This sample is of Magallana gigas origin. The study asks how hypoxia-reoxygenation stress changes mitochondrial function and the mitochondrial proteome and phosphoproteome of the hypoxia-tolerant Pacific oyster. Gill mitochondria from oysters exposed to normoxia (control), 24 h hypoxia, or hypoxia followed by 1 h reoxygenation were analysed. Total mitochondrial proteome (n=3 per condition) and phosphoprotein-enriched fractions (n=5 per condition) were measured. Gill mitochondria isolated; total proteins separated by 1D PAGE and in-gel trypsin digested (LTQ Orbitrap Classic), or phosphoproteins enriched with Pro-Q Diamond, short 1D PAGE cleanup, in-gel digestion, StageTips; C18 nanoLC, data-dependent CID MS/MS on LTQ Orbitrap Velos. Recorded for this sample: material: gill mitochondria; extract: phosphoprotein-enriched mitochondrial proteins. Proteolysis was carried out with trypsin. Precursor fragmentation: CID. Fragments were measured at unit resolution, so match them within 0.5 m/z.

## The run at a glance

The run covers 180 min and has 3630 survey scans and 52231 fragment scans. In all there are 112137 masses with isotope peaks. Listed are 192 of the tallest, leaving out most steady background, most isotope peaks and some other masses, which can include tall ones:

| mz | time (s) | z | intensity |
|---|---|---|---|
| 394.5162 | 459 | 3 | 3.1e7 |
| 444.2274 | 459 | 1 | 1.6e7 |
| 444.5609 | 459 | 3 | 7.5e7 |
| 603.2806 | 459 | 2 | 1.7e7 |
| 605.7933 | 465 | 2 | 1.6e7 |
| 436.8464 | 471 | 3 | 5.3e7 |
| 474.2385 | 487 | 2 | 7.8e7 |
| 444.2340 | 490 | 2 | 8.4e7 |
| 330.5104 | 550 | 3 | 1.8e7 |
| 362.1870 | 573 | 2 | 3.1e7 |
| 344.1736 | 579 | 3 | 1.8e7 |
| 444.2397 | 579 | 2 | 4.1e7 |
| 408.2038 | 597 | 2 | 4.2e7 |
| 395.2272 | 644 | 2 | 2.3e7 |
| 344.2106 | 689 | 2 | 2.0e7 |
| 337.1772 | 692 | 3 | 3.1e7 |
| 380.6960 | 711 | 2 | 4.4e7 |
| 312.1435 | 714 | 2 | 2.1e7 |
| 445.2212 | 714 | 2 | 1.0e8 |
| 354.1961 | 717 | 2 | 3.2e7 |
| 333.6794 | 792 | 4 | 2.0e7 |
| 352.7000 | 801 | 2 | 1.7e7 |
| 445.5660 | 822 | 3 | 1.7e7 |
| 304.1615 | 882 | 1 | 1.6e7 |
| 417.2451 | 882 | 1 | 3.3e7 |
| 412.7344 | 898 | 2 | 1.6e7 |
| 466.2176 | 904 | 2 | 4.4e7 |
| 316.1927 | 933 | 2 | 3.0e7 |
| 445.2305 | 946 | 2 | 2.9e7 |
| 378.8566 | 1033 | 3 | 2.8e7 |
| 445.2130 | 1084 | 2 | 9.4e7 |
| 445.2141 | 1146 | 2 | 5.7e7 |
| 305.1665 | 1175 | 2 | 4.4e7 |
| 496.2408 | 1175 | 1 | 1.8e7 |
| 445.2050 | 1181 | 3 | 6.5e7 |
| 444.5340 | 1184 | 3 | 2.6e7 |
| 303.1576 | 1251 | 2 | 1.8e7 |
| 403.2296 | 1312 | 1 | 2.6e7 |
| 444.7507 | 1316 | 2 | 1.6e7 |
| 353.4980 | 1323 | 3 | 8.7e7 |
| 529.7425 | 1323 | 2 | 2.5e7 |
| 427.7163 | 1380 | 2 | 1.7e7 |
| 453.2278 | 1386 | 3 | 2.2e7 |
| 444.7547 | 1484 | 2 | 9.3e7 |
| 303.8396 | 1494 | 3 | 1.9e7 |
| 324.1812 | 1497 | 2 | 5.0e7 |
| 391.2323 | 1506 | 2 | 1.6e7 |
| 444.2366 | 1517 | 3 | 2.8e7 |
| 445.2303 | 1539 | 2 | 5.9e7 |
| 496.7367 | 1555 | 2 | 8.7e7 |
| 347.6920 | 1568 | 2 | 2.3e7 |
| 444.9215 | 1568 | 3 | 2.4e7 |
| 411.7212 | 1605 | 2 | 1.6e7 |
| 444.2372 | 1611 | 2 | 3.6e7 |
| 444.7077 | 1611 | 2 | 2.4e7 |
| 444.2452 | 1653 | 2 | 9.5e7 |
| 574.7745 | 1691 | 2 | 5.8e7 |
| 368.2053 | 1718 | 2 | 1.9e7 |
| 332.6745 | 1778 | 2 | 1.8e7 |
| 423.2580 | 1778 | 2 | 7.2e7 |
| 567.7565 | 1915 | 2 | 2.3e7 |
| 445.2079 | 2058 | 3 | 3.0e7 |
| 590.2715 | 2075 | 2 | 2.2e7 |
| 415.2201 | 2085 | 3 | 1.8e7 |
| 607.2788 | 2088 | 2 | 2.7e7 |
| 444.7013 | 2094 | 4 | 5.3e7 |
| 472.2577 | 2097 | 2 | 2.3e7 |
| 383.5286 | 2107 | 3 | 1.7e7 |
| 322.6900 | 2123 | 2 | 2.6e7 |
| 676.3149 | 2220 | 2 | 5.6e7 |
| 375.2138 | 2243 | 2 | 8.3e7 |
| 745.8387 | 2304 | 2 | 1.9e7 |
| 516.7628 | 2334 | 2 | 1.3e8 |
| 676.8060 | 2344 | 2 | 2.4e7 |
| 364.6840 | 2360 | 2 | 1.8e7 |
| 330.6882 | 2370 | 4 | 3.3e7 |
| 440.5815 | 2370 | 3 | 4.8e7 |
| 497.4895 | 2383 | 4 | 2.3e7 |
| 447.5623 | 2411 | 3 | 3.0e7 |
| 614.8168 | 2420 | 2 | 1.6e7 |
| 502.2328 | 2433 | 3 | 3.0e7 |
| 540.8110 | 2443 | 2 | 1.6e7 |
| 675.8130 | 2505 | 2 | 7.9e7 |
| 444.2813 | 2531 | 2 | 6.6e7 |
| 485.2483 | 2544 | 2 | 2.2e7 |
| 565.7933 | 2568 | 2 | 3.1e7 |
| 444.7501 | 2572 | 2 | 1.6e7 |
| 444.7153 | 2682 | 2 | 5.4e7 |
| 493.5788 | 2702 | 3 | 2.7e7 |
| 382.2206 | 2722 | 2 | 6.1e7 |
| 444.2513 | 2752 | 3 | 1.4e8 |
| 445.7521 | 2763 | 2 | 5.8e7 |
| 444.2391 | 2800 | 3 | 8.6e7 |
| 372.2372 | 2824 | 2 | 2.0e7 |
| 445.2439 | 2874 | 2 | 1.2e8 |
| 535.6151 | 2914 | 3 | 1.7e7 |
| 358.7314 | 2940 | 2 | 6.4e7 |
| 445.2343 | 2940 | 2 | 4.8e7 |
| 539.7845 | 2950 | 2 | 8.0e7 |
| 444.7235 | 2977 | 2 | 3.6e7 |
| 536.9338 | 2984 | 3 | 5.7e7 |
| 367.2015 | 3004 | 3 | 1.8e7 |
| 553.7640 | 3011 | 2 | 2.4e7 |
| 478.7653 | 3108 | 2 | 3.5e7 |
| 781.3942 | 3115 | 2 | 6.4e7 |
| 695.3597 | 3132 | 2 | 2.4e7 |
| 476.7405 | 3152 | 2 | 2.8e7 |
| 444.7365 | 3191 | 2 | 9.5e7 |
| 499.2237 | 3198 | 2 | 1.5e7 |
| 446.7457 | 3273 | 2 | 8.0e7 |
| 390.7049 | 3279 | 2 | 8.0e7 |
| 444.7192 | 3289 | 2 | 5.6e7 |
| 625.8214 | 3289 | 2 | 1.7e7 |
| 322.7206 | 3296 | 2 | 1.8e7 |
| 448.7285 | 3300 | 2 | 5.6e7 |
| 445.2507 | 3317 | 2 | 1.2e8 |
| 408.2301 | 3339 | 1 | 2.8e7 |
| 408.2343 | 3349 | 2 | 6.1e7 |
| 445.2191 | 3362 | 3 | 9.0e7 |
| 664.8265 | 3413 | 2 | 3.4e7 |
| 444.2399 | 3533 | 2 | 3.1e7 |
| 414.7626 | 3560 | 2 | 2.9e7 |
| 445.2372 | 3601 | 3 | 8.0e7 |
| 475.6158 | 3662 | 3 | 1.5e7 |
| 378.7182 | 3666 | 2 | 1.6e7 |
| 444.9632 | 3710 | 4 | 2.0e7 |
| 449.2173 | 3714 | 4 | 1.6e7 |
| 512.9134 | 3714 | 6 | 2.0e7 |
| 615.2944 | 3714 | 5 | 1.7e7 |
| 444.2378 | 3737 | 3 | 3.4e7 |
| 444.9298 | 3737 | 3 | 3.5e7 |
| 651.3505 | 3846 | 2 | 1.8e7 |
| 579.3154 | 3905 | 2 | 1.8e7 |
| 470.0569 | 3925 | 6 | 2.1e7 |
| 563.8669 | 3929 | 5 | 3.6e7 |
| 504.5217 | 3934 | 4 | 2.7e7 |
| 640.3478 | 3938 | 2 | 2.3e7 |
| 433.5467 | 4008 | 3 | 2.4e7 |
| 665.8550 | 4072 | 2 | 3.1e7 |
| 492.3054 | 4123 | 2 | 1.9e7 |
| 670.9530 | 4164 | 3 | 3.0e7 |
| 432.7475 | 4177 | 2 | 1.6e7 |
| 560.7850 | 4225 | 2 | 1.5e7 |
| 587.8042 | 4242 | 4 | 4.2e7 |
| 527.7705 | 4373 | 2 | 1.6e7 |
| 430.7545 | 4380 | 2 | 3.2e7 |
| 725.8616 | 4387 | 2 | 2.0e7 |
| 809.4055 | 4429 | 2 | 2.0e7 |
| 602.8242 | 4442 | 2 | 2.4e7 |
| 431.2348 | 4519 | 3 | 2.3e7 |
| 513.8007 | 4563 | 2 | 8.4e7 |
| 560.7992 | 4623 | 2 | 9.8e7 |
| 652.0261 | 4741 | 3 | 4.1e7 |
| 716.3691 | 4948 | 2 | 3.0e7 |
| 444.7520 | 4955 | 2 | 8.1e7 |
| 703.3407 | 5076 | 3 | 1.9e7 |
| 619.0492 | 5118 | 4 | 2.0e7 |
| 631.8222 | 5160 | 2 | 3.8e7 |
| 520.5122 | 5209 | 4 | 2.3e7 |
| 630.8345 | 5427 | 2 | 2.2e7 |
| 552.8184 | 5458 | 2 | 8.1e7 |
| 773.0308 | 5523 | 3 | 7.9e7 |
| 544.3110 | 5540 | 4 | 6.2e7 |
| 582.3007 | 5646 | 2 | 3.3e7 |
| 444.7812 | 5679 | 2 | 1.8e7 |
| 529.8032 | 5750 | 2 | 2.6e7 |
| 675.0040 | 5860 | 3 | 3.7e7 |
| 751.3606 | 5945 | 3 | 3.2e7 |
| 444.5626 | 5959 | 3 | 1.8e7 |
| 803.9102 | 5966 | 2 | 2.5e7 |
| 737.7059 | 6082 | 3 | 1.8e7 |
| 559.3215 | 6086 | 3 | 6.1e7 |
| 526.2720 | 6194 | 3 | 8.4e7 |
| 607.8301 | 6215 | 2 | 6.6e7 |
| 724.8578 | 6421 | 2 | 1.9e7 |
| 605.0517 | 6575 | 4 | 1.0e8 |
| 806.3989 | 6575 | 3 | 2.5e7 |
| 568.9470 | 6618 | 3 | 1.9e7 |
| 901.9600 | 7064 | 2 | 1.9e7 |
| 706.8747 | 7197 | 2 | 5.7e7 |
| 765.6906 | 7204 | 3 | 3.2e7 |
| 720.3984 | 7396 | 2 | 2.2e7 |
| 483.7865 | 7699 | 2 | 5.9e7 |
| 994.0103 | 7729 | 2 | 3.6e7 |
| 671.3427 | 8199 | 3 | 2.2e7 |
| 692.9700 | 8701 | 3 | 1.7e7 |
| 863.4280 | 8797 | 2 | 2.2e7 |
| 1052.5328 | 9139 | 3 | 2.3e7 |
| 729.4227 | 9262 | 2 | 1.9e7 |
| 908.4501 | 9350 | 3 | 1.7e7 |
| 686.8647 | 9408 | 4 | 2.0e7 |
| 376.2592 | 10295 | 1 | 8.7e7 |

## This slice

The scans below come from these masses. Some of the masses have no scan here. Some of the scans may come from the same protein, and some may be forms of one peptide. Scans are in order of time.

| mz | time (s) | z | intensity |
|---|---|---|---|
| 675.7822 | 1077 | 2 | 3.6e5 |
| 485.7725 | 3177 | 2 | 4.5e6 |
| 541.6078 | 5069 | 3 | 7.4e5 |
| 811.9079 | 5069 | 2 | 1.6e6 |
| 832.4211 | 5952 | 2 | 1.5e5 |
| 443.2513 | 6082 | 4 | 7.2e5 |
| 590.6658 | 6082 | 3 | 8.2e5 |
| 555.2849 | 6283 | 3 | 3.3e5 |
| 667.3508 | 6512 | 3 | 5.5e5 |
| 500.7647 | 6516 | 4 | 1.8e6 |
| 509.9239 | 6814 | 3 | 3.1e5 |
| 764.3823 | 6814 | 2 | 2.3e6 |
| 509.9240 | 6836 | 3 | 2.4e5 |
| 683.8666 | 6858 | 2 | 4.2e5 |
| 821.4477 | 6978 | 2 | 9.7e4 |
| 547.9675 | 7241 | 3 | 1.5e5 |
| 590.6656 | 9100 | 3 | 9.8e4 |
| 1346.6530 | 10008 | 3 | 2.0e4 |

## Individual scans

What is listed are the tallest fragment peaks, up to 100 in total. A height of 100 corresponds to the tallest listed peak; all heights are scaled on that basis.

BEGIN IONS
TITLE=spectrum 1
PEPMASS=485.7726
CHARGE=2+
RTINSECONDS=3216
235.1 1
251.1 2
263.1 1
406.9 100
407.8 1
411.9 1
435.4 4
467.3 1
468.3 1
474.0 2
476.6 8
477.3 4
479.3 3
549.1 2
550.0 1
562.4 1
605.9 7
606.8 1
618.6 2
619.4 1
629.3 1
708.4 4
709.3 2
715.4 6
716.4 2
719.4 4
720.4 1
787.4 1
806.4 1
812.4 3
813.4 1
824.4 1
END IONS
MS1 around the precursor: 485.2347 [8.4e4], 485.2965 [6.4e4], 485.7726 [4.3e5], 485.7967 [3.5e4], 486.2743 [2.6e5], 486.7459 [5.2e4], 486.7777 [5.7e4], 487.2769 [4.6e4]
Fragment assignments: 715.4 -> y6, 812.4 -> y7 +P, 406.9 -> y7^2, 435.4 -> y8^2 +G, 476.6 -> p-H2O^2, 716.4 -> y6 isotope, 813.4 -> y7 isotope
Peptide: TGPPC[+71.0371]IALK (moderate, 70%)
Source protein: Protein disulfide-isomerase (A0A8W8IB15, Magallana gigas), if the peptide is right

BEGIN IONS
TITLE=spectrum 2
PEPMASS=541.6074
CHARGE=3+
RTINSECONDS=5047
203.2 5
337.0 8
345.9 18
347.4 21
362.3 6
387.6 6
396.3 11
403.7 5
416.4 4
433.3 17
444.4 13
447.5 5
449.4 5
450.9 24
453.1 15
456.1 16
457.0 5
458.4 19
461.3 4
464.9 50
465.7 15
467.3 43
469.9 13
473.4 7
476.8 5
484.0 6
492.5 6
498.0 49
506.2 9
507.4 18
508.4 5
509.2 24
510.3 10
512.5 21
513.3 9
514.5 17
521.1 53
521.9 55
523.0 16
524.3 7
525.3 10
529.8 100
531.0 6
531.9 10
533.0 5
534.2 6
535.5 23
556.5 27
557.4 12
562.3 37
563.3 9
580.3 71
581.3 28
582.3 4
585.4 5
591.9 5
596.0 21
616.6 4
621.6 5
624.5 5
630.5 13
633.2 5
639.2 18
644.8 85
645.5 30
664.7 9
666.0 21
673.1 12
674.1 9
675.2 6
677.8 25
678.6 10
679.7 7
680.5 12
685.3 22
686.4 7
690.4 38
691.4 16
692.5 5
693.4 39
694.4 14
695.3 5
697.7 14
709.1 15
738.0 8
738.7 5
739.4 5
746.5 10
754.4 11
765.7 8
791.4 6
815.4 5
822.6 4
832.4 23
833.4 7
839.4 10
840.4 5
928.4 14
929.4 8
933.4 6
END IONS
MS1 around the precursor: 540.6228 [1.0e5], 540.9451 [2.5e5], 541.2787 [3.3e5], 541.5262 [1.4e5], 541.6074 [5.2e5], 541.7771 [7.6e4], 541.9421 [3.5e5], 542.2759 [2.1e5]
Fragment assignments: 433.3 -> y4, 562.3 -> y5 +E, 690.4 -> y6 +Q, 791.4 -> y7 +T, 396.3 -> y7^2, 469.9 -> y8^2 +F, 685.3 -> b6, 832.4 -> b7 +F, 933.4 -> b8 +T, 467.3 -> b8^2, 596.0 -> b10^2 +QE, 458.4 -> b8-H2O^2, 630.5 -> b11-H2O^2, 666.0 -> b12-H2O^2, 563.3 -> y5 isotope, 686.4 -> b6 isotope, 691.4 -> y6 isotope, 833.4 -> b7 isotope
Peptide: LPM[+15.9949]VVEFTQESAQK (very high, 99%)
Source protein: Protein disulfide-isomerase (A0A8W8IB15, Magallana gigas)

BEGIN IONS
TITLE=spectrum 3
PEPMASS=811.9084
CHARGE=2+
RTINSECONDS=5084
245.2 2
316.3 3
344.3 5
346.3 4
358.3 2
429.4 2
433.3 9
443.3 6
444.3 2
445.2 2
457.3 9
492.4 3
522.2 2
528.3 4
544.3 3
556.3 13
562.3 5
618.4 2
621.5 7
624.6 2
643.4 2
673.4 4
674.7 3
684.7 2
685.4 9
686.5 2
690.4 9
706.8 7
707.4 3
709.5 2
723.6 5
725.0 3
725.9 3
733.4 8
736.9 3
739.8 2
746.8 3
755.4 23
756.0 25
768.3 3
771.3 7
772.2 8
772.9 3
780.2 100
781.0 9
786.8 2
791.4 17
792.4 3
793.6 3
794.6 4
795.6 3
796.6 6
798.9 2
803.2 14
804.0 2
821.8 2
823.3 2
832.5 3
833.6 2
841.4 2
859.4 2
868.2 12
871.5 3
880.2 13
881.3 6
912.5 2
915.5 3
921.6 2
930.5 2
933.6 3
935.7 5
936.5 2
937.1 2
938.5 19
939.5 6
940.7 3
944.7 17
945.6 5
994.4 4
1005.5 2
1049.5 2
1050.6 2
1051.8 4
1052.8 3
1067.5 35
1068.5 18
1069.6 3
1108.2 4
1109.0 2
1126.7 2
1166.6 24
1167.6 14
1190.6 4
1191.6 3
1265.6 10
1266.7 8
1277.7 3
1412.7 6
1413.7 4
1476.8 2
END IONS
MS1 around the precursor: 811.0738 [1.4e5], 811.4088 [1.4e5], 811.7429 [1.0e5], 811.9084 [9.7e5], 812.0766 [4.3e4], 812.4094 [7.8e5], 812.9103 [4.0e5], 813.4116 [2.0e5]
The same neutral mass as scan 2, at another charge. Shared peaks include that scan's b6, b7, b8, y4, y5, y6 and y7.
Fragment assignments: 346.3 -> y3 +AQK, 433.3 -> y4 +S, 562.3 -> y5 +E, 690.4 -> y6 +Q, 791.4 -> y7 +T, 938.5 -> y8 +F, 1067.5 -> y9 +E, 1166.6 -> y10 +V, 1265.6 -> y11 +V, 1412.7 -> y12 +M[+15.9949], 755.4 -> y13^2 +P, 358.3 -> b3 +LPM[+15.9949], 457.3 -> b4 +V, 556.3 -> b5 +V, 685.4 -> b6 +E, 832.5 -> b7 +F, 933.6 -> b8 +T, 1190.6 -> b10 +QE, 1277.7 -> b11 +S, 544.3 -> y5-H2O, 673.4 -> y6-NH3, 1049.5 -> y9-H2O, 915.5 -> b8-H2O, 528.3 -> a5, 803.2 -> p-H2O^2, 686.5 -> b6 isotope, 792.4 -> y7 isotope, 833.6 -> b7 isotope, 939.5 -> y8 isotope, 1068.5 -> y9 isotope, 1167.6 -> y10 isotope, 1191.6 -> b10 isotope, 1266.7 -> y11 isotope, 1413.7 -> y12 isotope
Peptide: LPM[+15.9949]VVEFTQESAQK (very high, 99%)
Source protein: Protein disulfide-isomerase (A0A8W8IB15, Magallana gigas)

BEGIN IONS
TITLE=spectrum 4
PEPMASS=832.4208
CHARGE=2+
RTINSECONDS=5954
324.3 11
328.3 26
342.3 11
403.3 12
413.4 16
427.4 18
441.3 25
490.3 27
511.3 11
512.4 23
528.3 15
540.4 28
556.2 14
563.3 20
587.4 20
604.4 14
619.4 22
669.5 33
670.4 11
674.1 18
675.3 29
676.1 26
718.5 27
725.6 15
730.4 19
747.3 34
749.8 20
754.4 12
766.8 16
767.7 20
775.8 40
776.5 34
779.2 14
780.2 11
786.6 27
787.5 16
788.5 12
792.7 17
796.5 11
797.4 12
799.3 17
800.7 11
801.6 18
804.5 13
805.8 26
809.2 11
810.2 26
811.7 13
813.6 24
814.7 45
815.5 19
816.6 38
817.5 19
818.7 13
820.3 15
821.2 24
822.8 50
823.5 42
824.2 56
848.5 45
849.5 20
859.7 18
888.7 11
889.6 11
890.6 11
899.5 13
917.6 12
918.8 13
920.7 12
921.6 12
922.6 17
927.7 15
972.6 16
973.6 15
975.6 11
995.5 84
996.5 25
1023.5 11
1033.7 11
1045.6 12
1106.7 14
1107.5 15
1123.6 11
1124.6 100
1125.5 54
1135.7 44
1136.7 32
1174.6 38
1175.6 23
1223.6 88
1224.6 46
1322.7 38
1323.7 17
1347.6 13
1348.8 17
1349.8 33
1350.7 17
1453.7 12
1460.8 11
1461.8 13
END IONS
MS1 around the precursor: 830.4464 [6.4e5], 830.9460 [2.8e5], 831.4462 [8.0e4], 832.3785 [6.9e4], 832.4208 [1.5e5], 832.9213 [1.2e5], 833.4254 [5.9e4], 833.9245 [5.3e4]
Fragment assignments: none made
Peptide: no peptide assigned

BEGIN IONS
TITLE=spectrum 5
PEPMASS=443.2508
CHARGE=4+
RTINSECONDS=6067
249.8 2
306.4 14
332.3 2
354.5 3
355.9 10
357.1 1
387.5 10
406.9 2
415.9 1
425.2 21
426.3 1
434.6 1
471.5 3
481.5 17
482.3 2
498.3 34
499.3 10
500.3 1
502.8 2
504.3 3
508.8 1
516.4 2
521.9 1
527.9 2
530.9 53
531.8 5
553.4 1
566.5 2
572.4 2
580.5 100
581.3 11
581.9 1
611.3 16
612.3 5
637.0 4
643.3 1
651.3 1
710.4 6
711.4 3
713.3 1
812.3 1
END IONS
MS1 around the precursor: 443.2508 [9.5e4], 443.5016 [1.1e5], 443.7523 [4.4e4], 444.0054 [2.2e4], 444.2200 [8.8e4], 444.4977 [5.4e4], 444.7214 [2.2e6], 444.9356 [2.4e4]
Fragment assignments: 498.3 -> y4, 611.3 -> y5 +I, 306.4 -> y5^2, 710.4 -> y6 +V, 355.9 -> y6^2, 504.3 -> b4, 481.5 -> b8^2, 530.9 -> b9^2 +V, 354.5 -> b9^3, 580.5 -> b10^2 +V, 387.5 -> b10^3, 637.0 -> b11^2 +I, 425.2 -> b11^3, 499.3 -> y4 isotope, 612.3 -> y5 isotope, 711.4 -> y6 isotope
Peptide: KFVEKDDVVVIGFFK (very high, 99%)
Source protein: Protein disulfide-isomerase (A0A8W8IB15, Magallana gigas)

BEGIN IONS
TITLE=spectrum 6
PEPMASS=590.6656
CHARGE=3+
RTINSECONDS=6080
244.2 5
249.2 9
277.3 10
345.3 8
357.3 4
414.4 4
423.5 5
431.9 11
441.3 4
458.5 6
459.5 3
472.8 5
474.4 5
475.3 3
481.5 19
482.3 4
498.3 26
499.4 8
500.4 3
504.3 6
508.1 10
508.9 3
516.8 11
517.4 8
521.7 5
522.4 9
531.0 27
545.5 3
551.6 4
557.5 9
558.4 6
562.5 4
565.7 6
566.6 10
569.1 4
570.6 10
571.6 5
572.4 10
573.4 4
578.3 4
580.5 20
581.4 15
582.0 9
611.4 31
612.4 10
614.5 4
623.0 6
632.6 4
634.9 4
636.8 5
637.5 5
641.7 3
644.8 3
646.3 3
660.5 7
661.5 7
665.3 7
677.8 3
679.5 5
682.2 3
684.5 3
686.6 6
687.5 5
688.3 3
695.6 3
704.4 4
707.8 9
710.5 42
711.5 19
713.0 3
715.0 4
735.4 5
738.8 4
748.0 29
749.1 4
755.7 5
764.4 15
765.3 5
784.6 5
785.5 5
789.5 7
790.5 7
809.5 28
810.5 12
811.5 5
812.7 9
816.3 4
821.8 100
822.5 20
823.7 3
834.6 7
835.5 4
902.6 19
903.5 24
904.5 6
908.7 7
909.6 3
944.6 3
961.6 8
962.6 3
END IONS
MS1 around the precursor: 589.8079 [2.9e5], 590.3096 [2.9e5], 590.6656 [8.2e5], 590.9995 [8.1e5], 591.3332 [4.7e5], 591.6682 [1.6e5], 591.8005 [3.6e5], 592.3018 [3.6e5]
Same neutral mass as scan 5, in a different charge state and at about the same time. The peaks in common include that scan's b4, b8^2, b9^2, b10^2, y4, y5 and y6.
Fragment assignments: 441.3 -> y3 +FFK, 498.3 -> y4 +G, 611.4 -> y5 +I, 710.5 -> y6 +V, 809.5 -> y7 +V, 908.7 -> y8 +V, 748.0 -> y13^2, 821.8 -> y14^2 +F, 504.3 -> b4, 431.9 -> b7^2 +KDD, 961.6 -> b8 +V, 481.5 -> b8^2, 531.0 -> b9^2 +V, 580.5 -> b10^2 +V, 812.7 -> b14^2 or y14-H2O^2, 499.4 -> y4 isotope, 612.4 -> y5 isotope, 711.5 -> y6 isotope, 810.5 -> y7 isotope, 909.6 -> y8 isotope, 962.6 -> b8 isotope
Peptide: KFVEKDDVVVIGFFK (very high, 99%)
Source protein: Protein disulfide-isomerase (A0A8W8IB15, Magallana gigas)

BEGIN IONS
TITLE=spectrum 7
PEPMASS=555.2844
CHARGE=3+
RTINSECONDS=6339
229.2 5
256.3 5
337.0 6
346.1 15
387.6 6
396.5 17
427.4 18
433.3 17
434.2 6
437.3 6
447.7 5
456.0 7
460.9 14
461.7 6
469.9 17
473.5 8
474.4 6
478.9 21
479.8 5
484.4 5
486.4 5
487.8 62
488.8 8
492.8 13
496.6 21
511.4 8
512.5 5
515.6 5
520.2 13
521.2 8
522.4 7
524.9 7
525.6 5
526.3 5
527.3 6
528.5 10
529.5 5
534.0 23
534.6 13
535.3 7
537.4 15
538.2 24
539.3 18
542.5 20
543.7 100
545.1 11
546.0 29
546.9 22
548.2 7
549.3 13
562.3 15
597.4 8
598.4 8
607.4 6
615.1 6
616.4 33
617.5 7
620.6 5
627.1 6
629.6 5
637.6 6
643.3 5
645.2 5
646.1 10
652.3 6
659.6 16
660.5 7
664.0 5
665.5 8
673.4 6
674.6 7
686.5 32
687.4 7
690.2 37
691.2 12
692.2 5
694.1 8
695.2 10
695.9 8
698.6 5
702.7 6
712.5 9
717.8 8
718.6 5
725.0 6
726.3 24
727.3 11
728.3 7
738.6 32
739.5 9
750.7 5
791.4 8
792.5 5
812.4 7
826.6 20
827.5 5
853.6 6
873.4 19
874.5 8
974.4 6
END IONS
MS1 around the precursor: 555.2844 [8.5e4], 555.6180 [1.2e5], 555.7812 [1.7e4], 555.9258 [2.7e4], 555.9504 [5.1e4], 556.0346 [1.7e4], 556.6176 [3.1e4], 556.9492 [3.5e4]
Against scan 3, the neutral mass is about 41.03 Da heavier. The peaks in common include that scan's y3, y4, y5, y6 and y7. Shifted by that mass: that scan's b5 to 597.4, b6 to 726.3, b7 to 873.4, b8 to 974.4.
Fragment assignments: 346.1 -> y3 +AQK, 433.3 -> y4 +S, 562.3 -> y5 +E, 690.2 -> y6 +Q, 791.4 -> y7 +T, 396.5 -> y7^2, 469.9 -> y8^2 +F, 534.6 -> y9^2 +E, 597.4 -> b5, 726.3 -> b6 +E, 873.4 -> b7 +F, 974.4 -> b8 +T, 487.8 -> b8^2, 616.4 -> b10^2 +QE, 695.2 -> b12^2 +SA, 738.6 -> y13-H2O^2, 478.9 -> b8-H2O^2, 686.5 -> b12-H2O^2, 549.3 -> p-H2O^3, 434.2 -> y4 isotope, 691.2 -> y6 isotope, 727.3 -> b6 isotope, 792.5 -> y7 isotope, 874.5 -> b7 isotope
Peptide: [+57.0215]-LPMVVEFTQESAQK (low, 55%) or LPM[+57.0215]VVEFTQESAQK (very low, 15%)
Source protein: Protein disulfide-isomerase (A0A8W8IB15, Magallana gigas), if the peptide is right

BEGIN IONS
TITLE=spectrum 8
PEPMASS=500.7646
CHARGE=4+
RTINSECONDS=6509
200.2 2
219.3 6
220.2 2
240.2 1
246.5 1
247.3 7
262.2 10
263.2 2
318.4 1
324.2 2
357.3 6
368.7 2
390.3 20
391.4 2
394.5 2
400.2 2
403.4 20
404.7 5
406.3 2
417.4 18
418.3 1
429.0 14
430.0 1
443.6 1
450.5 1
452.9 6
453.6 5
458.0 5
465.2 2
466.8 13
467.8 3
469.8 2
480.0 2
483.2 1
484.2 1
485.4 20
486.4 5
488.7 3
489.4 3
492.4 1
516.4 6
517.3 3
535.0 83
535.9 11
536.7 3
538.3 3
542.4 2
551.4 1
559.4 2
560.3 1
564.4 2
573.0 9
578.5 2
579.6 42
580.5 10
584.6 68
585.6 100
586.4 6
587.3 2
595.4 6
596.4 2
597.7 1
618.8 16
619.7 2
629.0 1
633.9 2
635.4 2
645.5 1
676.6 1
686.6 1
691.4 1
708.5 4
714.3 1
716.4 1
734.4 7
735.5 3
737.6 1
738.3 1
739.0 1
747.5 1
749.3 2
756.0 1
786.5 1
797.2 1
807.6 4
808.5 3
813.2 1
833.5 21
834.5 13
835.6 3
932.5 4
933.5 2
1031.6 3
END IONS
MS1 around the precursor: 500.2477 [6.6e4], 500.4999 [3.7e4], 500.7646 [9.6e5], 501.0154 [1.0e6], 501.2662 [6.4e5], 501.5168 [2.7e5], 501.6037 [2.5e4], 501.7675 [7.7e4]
Fragment assignments: 262.2 -> y2 +DK, 429.0 -> y7^2, 485.4 -> y8^2 +I, 535.0 -> y9^2 +V, 584.6 -> y10^2 +V, 390.3 -> y10^3, 585.6 -> y15^3, 247.3 -> b2 +FV, 734.4 -> b6, 833.5 -> b7 +V, 417.4 -> b7^2, 932.5 -> b8 +V, 466.8 -> b8^2, 1031.6 -> b9 +V, 516.4 -> b9^2, 573.0 -> b10^2 +I, 579.6 -> y15-H2O^3, 219.3 -> a2, 618.8 -> y16^3 or b16^3, 735.5 -> b6 isotope, 834.5 -> b7 isotope, 933.5 -> b8 isotope
Peptide: FVEKDDVVVIGFFKDDK (very high, 99%)
Source protein: Protein disulfide-isomerase (A0A8W8IB15, Magallana gigas)

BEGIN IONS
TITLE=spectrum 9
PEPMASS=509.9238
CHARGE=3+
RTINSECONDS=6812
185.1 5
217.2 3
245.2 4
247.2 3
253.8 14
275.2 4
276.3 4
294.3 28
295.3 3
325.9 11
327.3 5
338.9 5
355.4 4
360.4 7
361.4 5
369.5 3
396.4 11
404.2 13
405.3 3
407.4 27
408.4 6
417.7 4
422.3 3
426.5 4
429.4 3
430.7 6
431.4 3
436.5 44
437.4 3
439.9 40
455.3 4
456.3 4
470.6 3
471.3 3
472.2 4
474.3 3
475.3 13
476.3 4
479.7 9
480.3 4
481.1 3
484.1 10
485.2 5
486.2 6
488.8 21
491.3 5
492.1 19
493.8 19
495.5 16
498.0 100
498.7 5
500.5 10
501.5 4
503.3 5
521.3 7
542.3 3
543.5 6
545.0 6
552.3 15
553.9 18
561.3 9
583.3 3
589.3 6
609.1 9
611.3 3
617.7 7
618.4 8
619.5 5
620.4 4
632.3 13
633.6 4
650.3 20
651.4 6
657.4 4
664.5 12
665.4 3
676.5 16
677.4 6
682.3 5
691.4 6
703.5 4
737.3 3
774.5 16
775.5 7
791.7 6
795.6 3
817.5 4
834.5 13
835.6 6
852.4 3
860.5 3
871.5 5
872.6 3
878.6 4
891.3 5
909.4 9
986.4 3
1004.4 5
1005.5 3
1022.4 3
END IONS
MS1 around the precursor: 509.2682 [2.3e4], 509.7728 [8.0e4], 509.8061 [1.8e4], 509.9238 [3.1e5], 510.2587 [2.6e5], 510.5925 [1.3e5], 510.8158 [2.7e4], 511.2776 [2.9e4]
Fragment assignments: 294.3 -> y2 +FK, 407.4 -> y3 +L, 253.8 -> y4^2 +V, 676.5 -> y6 +GI, 396.4 -> y7^2 +D, 878.6 -> y8 +S, 439.9 -> y8^2, 553.9 -> y10^2 +VE, 422.3 -> b3 +EYE, 521.3 -> b4 +V, 650.3 -> b5 +E, 325.9 -> b5^2, 737.3 -> b6 +S, 852.4 -> b7 +D, 909.4 -> b8 +G, 1022.4 -> b9 +I, 561.3 -> b10^2 +V, 774.5 -> y7-NH3, 495.5 -> y9-H2O^2, 404.2 -> b3-H2O, 632.3 -> b5-H2O, 552.3 -> b10-H2O^2, 609.1 -> b11-H2O^2, 405.3 -> b3-H2O isotope, 408.4 -> y3 isotope, 651.4 -> b5 isotope, 677.4 -> y6 isotope, 775.5 -> y7-NH3 isotope
Peptide: EYEVESDGIVLFK (very high, 99%)
Source protein: Protein disulfide-isomerase (A0A8W8IB15, Magallana gigas)

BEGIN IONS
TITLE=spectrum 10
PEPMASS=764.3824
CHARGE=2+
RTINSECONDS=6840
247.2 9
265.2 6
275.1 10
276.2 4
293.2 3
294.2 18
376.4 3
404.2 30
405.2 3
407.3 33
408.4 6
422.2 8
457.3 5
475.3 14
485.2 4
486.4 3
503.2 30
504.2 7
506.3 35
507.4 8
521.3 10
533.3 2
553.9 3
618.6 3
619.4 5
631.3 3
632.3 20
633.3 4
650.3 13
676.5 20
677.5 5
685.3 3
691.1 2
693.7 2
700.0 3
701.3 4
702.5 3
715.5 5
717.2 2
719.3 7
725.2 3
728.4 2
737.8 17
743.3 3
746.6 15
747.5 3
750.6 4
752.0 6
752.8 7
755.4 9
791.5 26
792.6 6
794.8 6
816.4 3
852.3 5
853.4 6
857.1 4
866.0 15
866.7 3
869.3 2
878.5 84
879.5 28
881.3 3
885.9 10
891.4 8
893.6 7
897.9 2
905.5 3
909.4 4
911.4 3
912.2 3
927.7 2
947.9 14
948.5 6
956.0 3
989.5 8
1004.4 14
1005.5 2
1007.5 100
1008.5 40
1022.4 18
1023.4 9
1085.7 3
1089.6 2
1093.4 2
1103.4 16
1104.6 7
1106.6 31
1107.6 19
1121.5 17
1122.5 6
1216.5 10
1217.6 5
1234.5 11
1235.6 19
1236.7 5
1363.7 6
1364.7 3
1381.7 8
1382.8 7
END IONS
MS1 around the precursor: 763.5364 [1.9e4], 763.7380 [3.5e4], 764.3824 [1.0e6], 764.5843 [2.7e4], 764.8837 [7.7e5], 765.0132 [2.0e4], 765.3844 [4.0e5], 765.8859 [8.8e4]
Same neutral mass as scan 9, at another charge and at about the same time. Recurring here: that scan's b5, b7, b8, b9, y2, y3, y6 and y8.
Fragment assignments: 294.2 -> y2 +FK, 407.3 -> y3 +L, 506.3 -> y4 +V, 619.4 -> y5 +I, 676.5 -> y6 +G, 791.5 -> y7 +D, 878.5 -> y8 +S, 1007.5 -> y9 +E, 1106.6 -> y10 +V, 1235.6 -> y11 +E, 293.2 -> b2 +EY, 422.2 -> b3 +E, 521.3 -> b4 +V, 650.3 -> b5 +E, 852.3 -> b7 +SD, 909.4 -> b8 +G, 1022.4 -> b9 +I, 1121.5 -> b10 +V, 1234.5 -> b11 +L, 1381.7 -> b12 +F, 989.5 -> y9-H2O, 1089.6 -> y10-NH3, 275.1 -> b2-H2O, 404.2 -> b3-H2O, 503.2 -> b4-H2O, 632.3 -> b5-H2O, 719.3 -> b6-H2O, 891.4 -> b8-H2O, 1004.4 -> b9-H2O, 1103.4 -> b10-H2O, 1216.5 -> b11-H2O, 1363.7 -> b12-H2O, 265.2 -> a2, 881.3 -> a8, 755.4 -> p-H2O^2, 405.2 -> b3-H2O isotope, 408.4 -> y3 isotope, 504.2 -> b4-H2O isotope, 507.4 -> y4 isotope, 633.3 -> b5-H2O isotope, 677.5 -> y6 isotope, 792.6 -> y7 isotope, 879.5 -> y8 isotope, 1005.5 -> b9-H2O isotope, 1008.5 -> y9 isotope, 1023.4 -> b9 isotope, 1104.6 -> b10-H2O isotope, 1107.6 -> y10 isotope, 1122.5 -> b10 isotope, 1236.7 -> y11 isotope, 1364.7 -> b12-H2O isotope, 1382.8 -> b12 isotope
Peptide: EYEVESDGIVLFK (very high, 99%)
Source protein: Protein disulfide-isomerase (A0A8W8IB15, Magallana gigas)

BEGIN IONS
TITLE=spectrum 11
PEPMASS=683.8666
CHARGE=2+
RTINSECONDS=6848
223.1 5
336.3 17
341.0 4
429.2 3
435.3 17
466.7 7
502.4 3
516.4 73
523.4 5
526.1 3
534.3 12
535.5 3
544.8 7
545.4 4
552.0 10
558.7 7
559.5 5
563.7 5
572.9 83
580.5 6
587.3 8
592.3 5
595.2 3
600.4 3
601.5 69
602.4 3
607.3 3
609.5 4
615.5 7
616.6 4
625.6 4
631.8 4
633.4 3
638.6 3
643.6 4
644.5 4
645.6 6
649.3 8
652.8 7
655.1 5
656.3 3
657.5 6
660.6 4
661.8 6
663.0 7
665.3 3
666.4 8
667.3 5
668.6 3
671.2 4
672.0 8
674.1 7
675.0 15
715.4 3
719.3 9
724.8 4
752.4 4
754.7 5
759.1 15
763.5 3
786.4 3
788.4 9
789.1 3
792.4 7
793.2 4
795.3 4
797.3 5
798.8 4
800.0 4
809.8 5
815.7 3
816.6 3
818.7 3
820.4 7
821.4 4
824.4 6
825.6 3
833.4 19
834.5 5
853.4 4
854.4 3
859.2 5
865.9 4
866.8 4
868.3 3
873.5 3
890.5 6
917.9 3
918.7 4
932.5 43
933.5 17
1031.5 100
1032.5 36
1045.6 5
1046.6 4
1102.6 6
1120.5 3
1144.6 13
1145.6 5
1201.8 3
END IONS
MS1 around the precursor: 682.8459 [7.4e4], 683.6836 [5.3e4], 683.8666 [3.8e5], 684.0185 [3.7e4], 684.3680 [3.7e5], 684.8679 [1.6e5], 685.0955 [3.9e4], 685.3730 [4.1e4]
Compared with scan 8, this peptide measures about 633.31 Da lighter. The peaks in common include that scan's b7, b8, b9 and b10^2.
Fragment assignments: 223.1 -> y2 +GF, 336.3 -> y3 +I, 435.3 -> y4 +V, 534.3 -> y5 +V, 633.4 -> y6 +V, 833.4 -> b7, 932.5 -> b8 +V, 1031.5 -> b9 +V, 1144.6 -> b10 +I, 572.9 -> b10^2, 1102.6 -> y10-H2O, 552.0 -> y10-H2O^2, 516.4 -> b9^2 or y5-H2O, 601.5 -> b11^2 or y11-H2O^2, 675.0 -> p-H2O^2, 535.5 -> y5 isotope, 834.5 -> b7 isotope, 933.5 -> b8 isotope, 1032.5 -> b9 isotope, 1145.6 -> b10 isotope
Peptide: FVEKDDVVVIGF (very high, 99%)
Source protein: Protein disulfide-isomerase (A0A8W8IB15, Magallana gigas)

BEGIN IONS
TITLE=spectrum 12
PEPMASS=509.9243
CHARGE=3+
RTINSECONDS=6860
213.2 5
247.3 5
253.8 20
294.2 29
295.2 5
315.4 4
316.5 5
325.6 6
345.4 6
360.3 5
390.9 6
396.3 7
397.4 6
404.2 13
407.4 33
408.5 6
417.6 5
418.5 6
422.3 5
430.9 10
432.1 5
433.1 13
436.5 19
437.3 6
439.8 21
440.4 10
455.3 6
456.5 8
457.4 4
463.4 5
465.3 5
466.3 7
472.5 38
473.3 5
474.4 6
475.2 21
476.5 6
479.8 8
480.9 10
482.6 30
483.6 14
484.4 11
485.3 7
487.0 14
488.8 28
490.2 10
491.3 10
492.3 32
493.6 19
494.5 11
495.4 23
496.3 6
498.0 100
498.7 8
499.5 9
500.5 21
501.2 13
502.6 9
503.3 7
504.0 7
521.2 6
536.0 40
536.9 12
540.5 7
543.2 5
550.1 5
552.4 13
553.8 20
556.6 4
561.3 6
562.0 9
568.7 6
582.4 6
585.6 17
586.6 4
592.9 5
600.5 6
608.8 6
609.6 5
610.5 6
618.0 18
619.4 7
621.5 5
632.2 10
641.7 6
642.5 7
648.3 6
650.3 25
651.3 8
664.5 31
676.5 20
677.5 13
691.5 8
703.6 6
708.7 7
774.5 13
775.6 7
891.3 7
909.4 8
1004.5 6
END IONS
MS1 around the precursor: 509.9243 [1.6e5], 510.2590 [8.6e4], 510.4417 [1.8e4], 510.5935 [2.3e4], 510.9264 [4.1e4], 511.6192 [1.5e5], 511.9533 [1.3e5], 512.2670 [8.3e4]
The same neutral mass as scan 10, in a different charge state and at about the same time. The peaks in common include that scan's b3, b4, b5, b8, y2, y3, y5 and y6.
Fragment assignments: 294.2 -> y2 +FK, 407.4 -> y3 +L, 253.8 -> y4^2 +V, 619.4 -> y5 +I, 676.5 -> y6 +G, 396.3 -> y7^2 +D, 439.8 -> y8^2 +S, 553.8 -> y10^2 +VE, 422.3 -> b3 +EYE, 521.2 -> b4 +V, 650.3 -> b5 +E, 909.4 -> b8 +SDG, 618.0 -> b11^2 +IVL, 404.2 -> b3-H2O, 632.2 -> b5-H2O, 552.4 -> b10-H2O^2, 408.5 -> y3 isotope, 651.3 -> b5 isotope
Peptide: EYEVESDGIVLFK (very high, 99%)
Source protein: Protein disulfide-isomerase (A0A8W8IB15, Magallana gigas)

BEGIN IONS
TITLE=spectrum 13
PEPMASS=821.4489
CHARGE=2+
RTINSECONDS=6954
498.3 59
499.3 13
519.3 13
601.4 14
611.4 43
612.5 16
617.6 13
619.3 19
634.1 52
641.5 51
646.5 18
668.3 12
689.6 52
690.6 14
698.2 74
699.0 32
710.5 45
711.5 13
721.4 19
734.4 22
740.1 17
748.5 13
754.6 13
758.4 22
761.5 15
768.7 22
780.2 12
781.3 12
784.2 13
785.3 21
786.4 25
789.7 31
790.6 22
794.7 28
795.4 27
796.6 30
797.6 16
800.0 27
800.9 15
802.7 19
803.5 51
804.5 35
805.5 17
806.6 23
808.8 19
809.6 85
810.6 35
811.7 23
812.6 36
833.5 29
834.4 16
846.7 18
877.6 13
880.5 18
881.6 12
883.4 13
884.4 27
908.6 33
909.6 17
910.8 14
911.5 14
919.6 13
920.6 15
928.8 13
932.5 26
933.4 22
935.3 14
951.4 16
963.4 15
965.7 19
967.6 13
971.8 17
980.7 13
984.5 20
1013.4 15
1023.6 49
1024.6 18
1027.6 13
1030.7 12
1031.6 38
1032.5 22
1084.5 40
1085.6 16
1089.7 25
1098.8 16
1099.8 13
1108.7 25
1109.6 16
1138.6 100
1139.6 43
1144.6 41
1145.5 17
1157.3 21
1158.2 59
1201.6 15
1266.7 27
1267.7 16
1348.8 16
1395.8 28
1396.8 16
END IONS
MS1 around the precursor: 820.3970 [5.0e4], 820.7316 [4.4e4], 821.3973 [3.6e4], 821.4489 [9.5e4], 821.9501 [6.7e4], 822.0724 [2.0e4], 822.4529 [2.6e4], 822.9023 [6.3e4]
Relative to scan 5, this peptide measures about 128.09 Da lighter. Shared peaks include scan 5's y4, y5 and y6.
Fragment assignments: 498.3 -> y4, 611.4 -> y5 +I, 710.5 -> y6 +V, 809.6 -> y7 +V, 908.6 -> y8 +V, 1023.6 -> y9 +D, 1138.6 -> y10 +D, 1266.7 -> y11 +K, 634.1 -> y11^2, 1395.8 -> y12 +E, 619.3 -> b5, 734.4 -> b6 +D, 833.5 -> b7 +V, 932.5 -> b8 +V, 1031.6 -> b9 +V, 1144.6 -> b10 +I, 1201.6 -> b11 +G, 1348.8 -> b12 +F, 601.4 -> b5-H2O or b11^2, 812.6 -> p-H2O^2, 499.3 -> y4 isotope, 612.5 -> y5 isotope, 711.5 -> y6 isotope, 810.6 -> y7 isotope, 834.4 -> b7 isotope, 909.6 -> y8 isotope, 1024.6 -> y9 isotope, 1032.5 -> b9 isotope, 1139.6 -> y10 isotope, 1145.5 -> b10 isotope, 1267.7 -> y11 isotope, 1396.8 -> y12 isotope
Peptide: FVEKDDVVVIGFFK (very high, 99%)
Source protein: Protein disulfide-isomerase (A0A8W8IB15, Magallana gigas)

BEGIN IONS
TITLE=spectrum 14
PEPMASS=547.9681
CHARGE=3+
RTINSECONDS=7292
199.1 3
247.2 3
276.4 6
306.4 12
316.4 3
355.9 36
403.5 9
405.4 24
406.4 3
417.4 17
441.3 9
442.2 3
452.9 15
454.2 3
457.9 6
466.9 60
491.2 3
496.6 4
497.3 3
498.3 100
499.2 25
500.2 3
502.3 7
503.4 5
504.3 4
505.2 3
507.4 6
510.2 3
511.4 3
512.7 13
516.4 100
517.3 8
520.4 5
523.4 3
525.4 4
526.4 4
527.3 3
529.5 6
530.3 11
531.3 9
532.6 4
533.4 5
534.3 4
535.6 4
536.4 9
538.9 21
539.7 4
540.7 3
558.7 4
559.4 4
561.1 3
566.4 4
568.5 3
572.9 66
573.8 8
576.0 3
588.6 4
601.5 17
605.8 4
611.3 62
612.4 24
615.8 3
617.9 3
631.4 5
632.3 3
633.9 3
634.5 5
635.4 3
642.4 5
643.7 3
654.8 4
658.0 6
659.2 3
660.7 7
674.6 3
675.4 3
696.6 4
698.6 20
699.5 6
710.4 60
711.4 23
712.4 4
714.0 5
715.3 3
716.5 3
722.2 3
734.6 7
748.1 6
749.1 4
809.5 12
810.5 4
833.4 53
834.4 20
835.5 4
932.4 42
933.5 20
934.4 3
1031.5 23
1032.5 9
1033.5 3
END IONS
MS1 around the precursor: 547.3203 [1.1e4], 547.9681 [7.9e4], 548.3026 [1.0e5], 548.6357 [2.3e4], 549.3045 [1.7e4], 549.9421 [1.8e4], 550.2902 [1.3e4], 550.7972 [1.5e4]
Same neutral mass as scan 13, at another charge, but 6 min later. Recurring here: that scan's b7, b8, b9, y4, y5, y6, y7 and y11^2.
Fragment assignments: 441.3 -> y3 +FFK, 498.3 -> y4 +G, 611.3 -> y5 +I, 306.4 -> y5^2, 710.4 -> y6 +V, 355.9 -> y6^2, 809.5 -> y7 +V, 405.4 -> y7^2, 512.7 -> y9^2 +DV, 633.9 -> y11^2 +KD, 698.6 -> y12^2 +E, 247.2 -> b2 +FV, 833.4 -> b7, 417.4 -> b7^2, 932.4 -> b8 +V, 466.9 -> b8^2, 1031.5 -> b9 +V, 516.4 -> b9^2, 572.9 -> b10^2 +I, 601.5 -> b11^2 +G, 442.2 -> y3 isotope, 499.2 -> y4 isotope, 612.4 -> y5 isotope, 711.4 -> y6 isotope, 810.5 -> y7 isotope, 834.4 -> b7 isotope, 933.5 -> b8 isotope, 1032.5 -> b9 isotope
Peptide: FVEKDDVVVIGFFK (very high, 99%)
Source protein: Protein disulfide-isomerase (A0A8W8IB15, Magallana gigas)

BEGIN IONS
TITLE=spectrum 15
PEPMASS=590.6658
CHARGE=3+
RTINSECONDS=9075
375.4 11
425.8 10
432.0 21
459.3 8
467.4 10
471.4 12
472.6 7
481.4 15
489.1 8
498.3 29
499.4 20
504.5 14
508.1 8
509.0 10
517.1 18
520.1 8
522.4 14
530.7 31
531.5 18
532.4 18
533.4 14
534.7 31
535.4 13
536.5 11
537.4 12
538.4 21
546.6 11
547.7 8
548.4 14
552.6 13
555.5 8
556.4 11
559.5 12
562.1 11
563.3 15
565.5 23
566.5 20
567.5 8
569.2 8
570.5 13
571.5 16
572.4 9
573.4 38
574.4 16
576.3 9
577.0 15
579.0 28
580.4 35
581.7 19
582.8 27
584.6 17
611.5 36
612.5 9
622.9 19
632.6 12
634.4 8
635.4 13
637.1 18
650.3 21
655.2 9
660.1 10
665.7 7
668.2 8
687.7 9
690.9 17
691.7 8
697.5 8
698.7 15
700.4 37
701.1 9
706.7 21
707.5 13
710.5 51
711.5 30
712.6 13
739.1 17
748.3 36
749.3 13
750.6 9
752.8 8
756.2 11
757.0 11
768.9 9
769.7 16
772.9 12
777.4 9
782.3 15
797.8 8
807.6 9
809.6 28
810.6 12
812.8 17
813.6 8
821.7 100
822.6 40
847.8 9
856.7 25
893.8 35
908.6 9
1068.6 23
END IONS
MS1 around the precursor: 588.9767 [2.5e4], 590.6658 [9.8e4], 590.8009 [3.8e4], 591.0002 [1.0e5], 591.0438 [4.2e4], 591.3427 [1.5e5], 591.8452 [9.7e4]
Same precursor as scan 6, but 50 min later. Recurring here: scan 6's b10^2, y4, y5, y6, y7, y8, y13^2 and y14^2.
Fragment assignments: 498.3 -> y4, 611.5 -> y5 +I, 710.5 -> y6 +V, 809.6 -> y7 +V, 908.6 -> y8 +V, 698.7 -> y12^2, 748.3 -> y13^2 +V, 821.7 -> y14^2 +F, 375.4 -> b3 +KFV, 504.5 -> b4 +E, 632.6 -> b5 +K, 432.0 -> b7^2 +DD, 530.7 -> b9^2 +VV, 580.4 -> b10^2 +V, 637.1 -> b11^2 +I, 665.7 -> b12^2 +G, 739.1 -> b13^2 or y13-H2O^2, 612.5 -> y5 isotope, 711.5 -> y6 isotope, 810.6 -> y7 isotope
Peptide: KFVEKDDVVVIGFFK (very high, 99%)
Source protein: Protein disulfide-isomerase (A0A8W8IB15, Magallana gigas)

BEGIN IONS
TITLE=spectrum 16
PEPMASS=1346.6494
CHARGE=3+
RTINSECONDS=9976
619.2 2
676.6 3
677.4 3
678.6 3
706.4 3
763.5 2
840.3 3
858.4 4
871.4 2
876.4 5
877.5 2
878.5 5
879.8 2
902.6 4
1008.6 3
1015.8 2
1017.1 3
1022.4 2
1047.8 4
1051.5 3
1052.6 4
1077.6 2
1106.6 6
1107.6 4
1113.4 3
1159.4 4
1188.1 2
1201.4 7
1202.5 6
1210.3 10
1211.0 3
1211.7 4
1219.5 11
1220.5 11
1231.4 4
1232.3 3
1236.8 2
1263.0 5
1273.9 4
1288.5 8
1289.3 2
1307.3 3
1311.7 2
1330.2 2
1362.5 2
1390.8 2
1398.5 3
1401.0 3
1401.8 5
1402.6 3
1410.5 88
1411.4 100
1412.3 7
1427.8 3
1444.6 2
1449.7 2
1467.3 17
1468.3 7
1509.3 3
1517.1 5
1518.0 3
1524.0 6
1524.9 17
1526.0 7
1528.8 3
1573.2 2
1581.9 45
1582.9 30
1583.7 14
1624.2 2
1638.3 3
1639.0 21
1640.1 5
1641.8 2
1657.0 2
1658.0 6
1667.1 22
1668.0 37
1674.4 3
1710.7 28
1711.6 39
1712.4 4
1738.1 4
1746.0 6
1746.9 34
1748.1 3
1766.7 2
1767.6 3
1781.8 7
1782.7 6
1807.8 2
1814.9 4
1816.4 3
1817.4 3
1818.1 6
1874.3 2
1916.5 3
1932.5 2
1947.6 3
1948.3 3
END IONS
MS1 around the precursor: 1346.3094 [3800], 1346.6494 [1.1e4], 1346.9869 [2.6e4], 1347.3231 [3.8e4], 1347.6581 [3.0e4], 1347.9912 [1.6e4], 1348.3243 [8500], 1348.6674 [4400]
Fragment assignments: 878.5 -> y8, 1051.5 -> y18^2, 1210.3 -> y21^2 +TSE, 1288.5 -> y23^2 +GV, 1410.5 -> y25^2 +PF, 1581.9 -> y28^2 +DDI, 1667.1 -> y30^2 +GI, 1746.0 -> y32^2 +AS, 619.2 -> b6, 706.4 -> b7 +S, 876.4 -> b9 +GI, 1219.5 -> b12 +DDI, 1624.2 -> b30^2, 1816.4 -> b34^2, 858.4 -> b9-H2O, 1710.7 -> y31^2 or b32^2, 877.5 -> b9 isotope
Peptide: AFEEAASGIDDIPFGVTSEADLFKEYEVESDGIVLFK (very high, 99%)
Source protein: Protein disulfide-isomerase (A0A8W8IB15, Magallana gigas)

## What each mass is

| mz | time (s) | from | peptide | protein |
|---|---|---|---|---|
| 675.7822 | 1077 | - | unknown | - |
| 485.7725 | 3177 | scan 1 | TGPPC[+71.0371]IALK (uncertain) | Protein disulfide-isomerase (A0A8W8IB15), if the peptide is right |
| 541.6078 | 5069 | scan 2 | LPM[+15.9949]VVEFTQESAQK | Protein disulfide-isomerase (A0A8W8IB15) |
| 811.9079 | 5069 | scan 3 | LPM[+15.9949]VVEFTQESAQK | Protein disulfide-isomerase (A0A8W8IB15) |
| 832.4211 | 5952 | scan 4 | unknown | - |
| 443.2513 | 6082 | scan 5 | KFVEKDDVVVIGFFK | Protein disulfide-isomerase (A0A8W8IB15) |
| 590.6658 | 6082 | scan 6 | KFVEKDDVVVIGFFK | Protein disulfide-isomerase (A0A8W8IB15) |
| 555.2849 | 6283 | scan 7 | [+57.0215]-LPMVVEFTQESAQK (uncertain) | Protein disulfide-isomerase (A0A8W8IB15), if the peptide is right |
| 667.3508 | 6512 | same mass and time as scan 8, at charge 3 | FVEKDDVVVIGFFKDDK | Protein disulfide-isomerase (A0A8W8IB15) |
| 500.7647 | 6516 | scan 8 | FVEKDDVVVIGFFKDDK | Protein disulfide-isomerase (A0A8W8IB15) |
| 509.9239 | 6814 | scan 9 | EYEVESDGIVLFK | Protein disulfide-isomerase (A0A8W8IB15) |
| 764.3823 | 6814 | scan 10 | EYEVESDGIVLFK | Protein disulfide-isomerase (A0A8W8IB15) |
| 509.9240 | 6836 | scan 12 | EYEVESDGIVLFK | Protein disulfide-isomerase (A0A8W8IB15) |
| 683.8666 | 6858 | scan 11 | FVEKDDVVVIGF | Protein disulfide-isomerase (A0A8W8IB15) |
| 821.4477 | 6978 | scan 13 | FVEKDDVVVIGFFK | Protein disulfide-isomerase (A0A8W8IB15) |
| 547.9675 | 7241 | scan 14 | FVEKDDVVVIGFFK | Protein disulfide-isomerase (A0A8W8IB15) |
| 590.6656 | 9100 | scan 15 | KFVEKDDVVVIGFFK | Protein disulfide-isomerase (A0A8W8IB15) |
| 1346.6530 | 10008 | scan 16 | AFEEAASGIDDIPFGVTSEADLFKEYEVESDGIVLFK | Protein disulfide-isomerase (A0A8W8IB15) |

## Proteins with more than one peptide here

- Scans 2, 3, 5, 6, 8, 9, 10, 11, 12, 13, 14, 15 and 16: 7 peptides of Protein disulfide-isomerase (A0A8W8IB15, Magallana gigas). These scans cover residues 143-160, 166-202 and 229-242 of its 495 residues. Scans 1 and 7 may belong here too.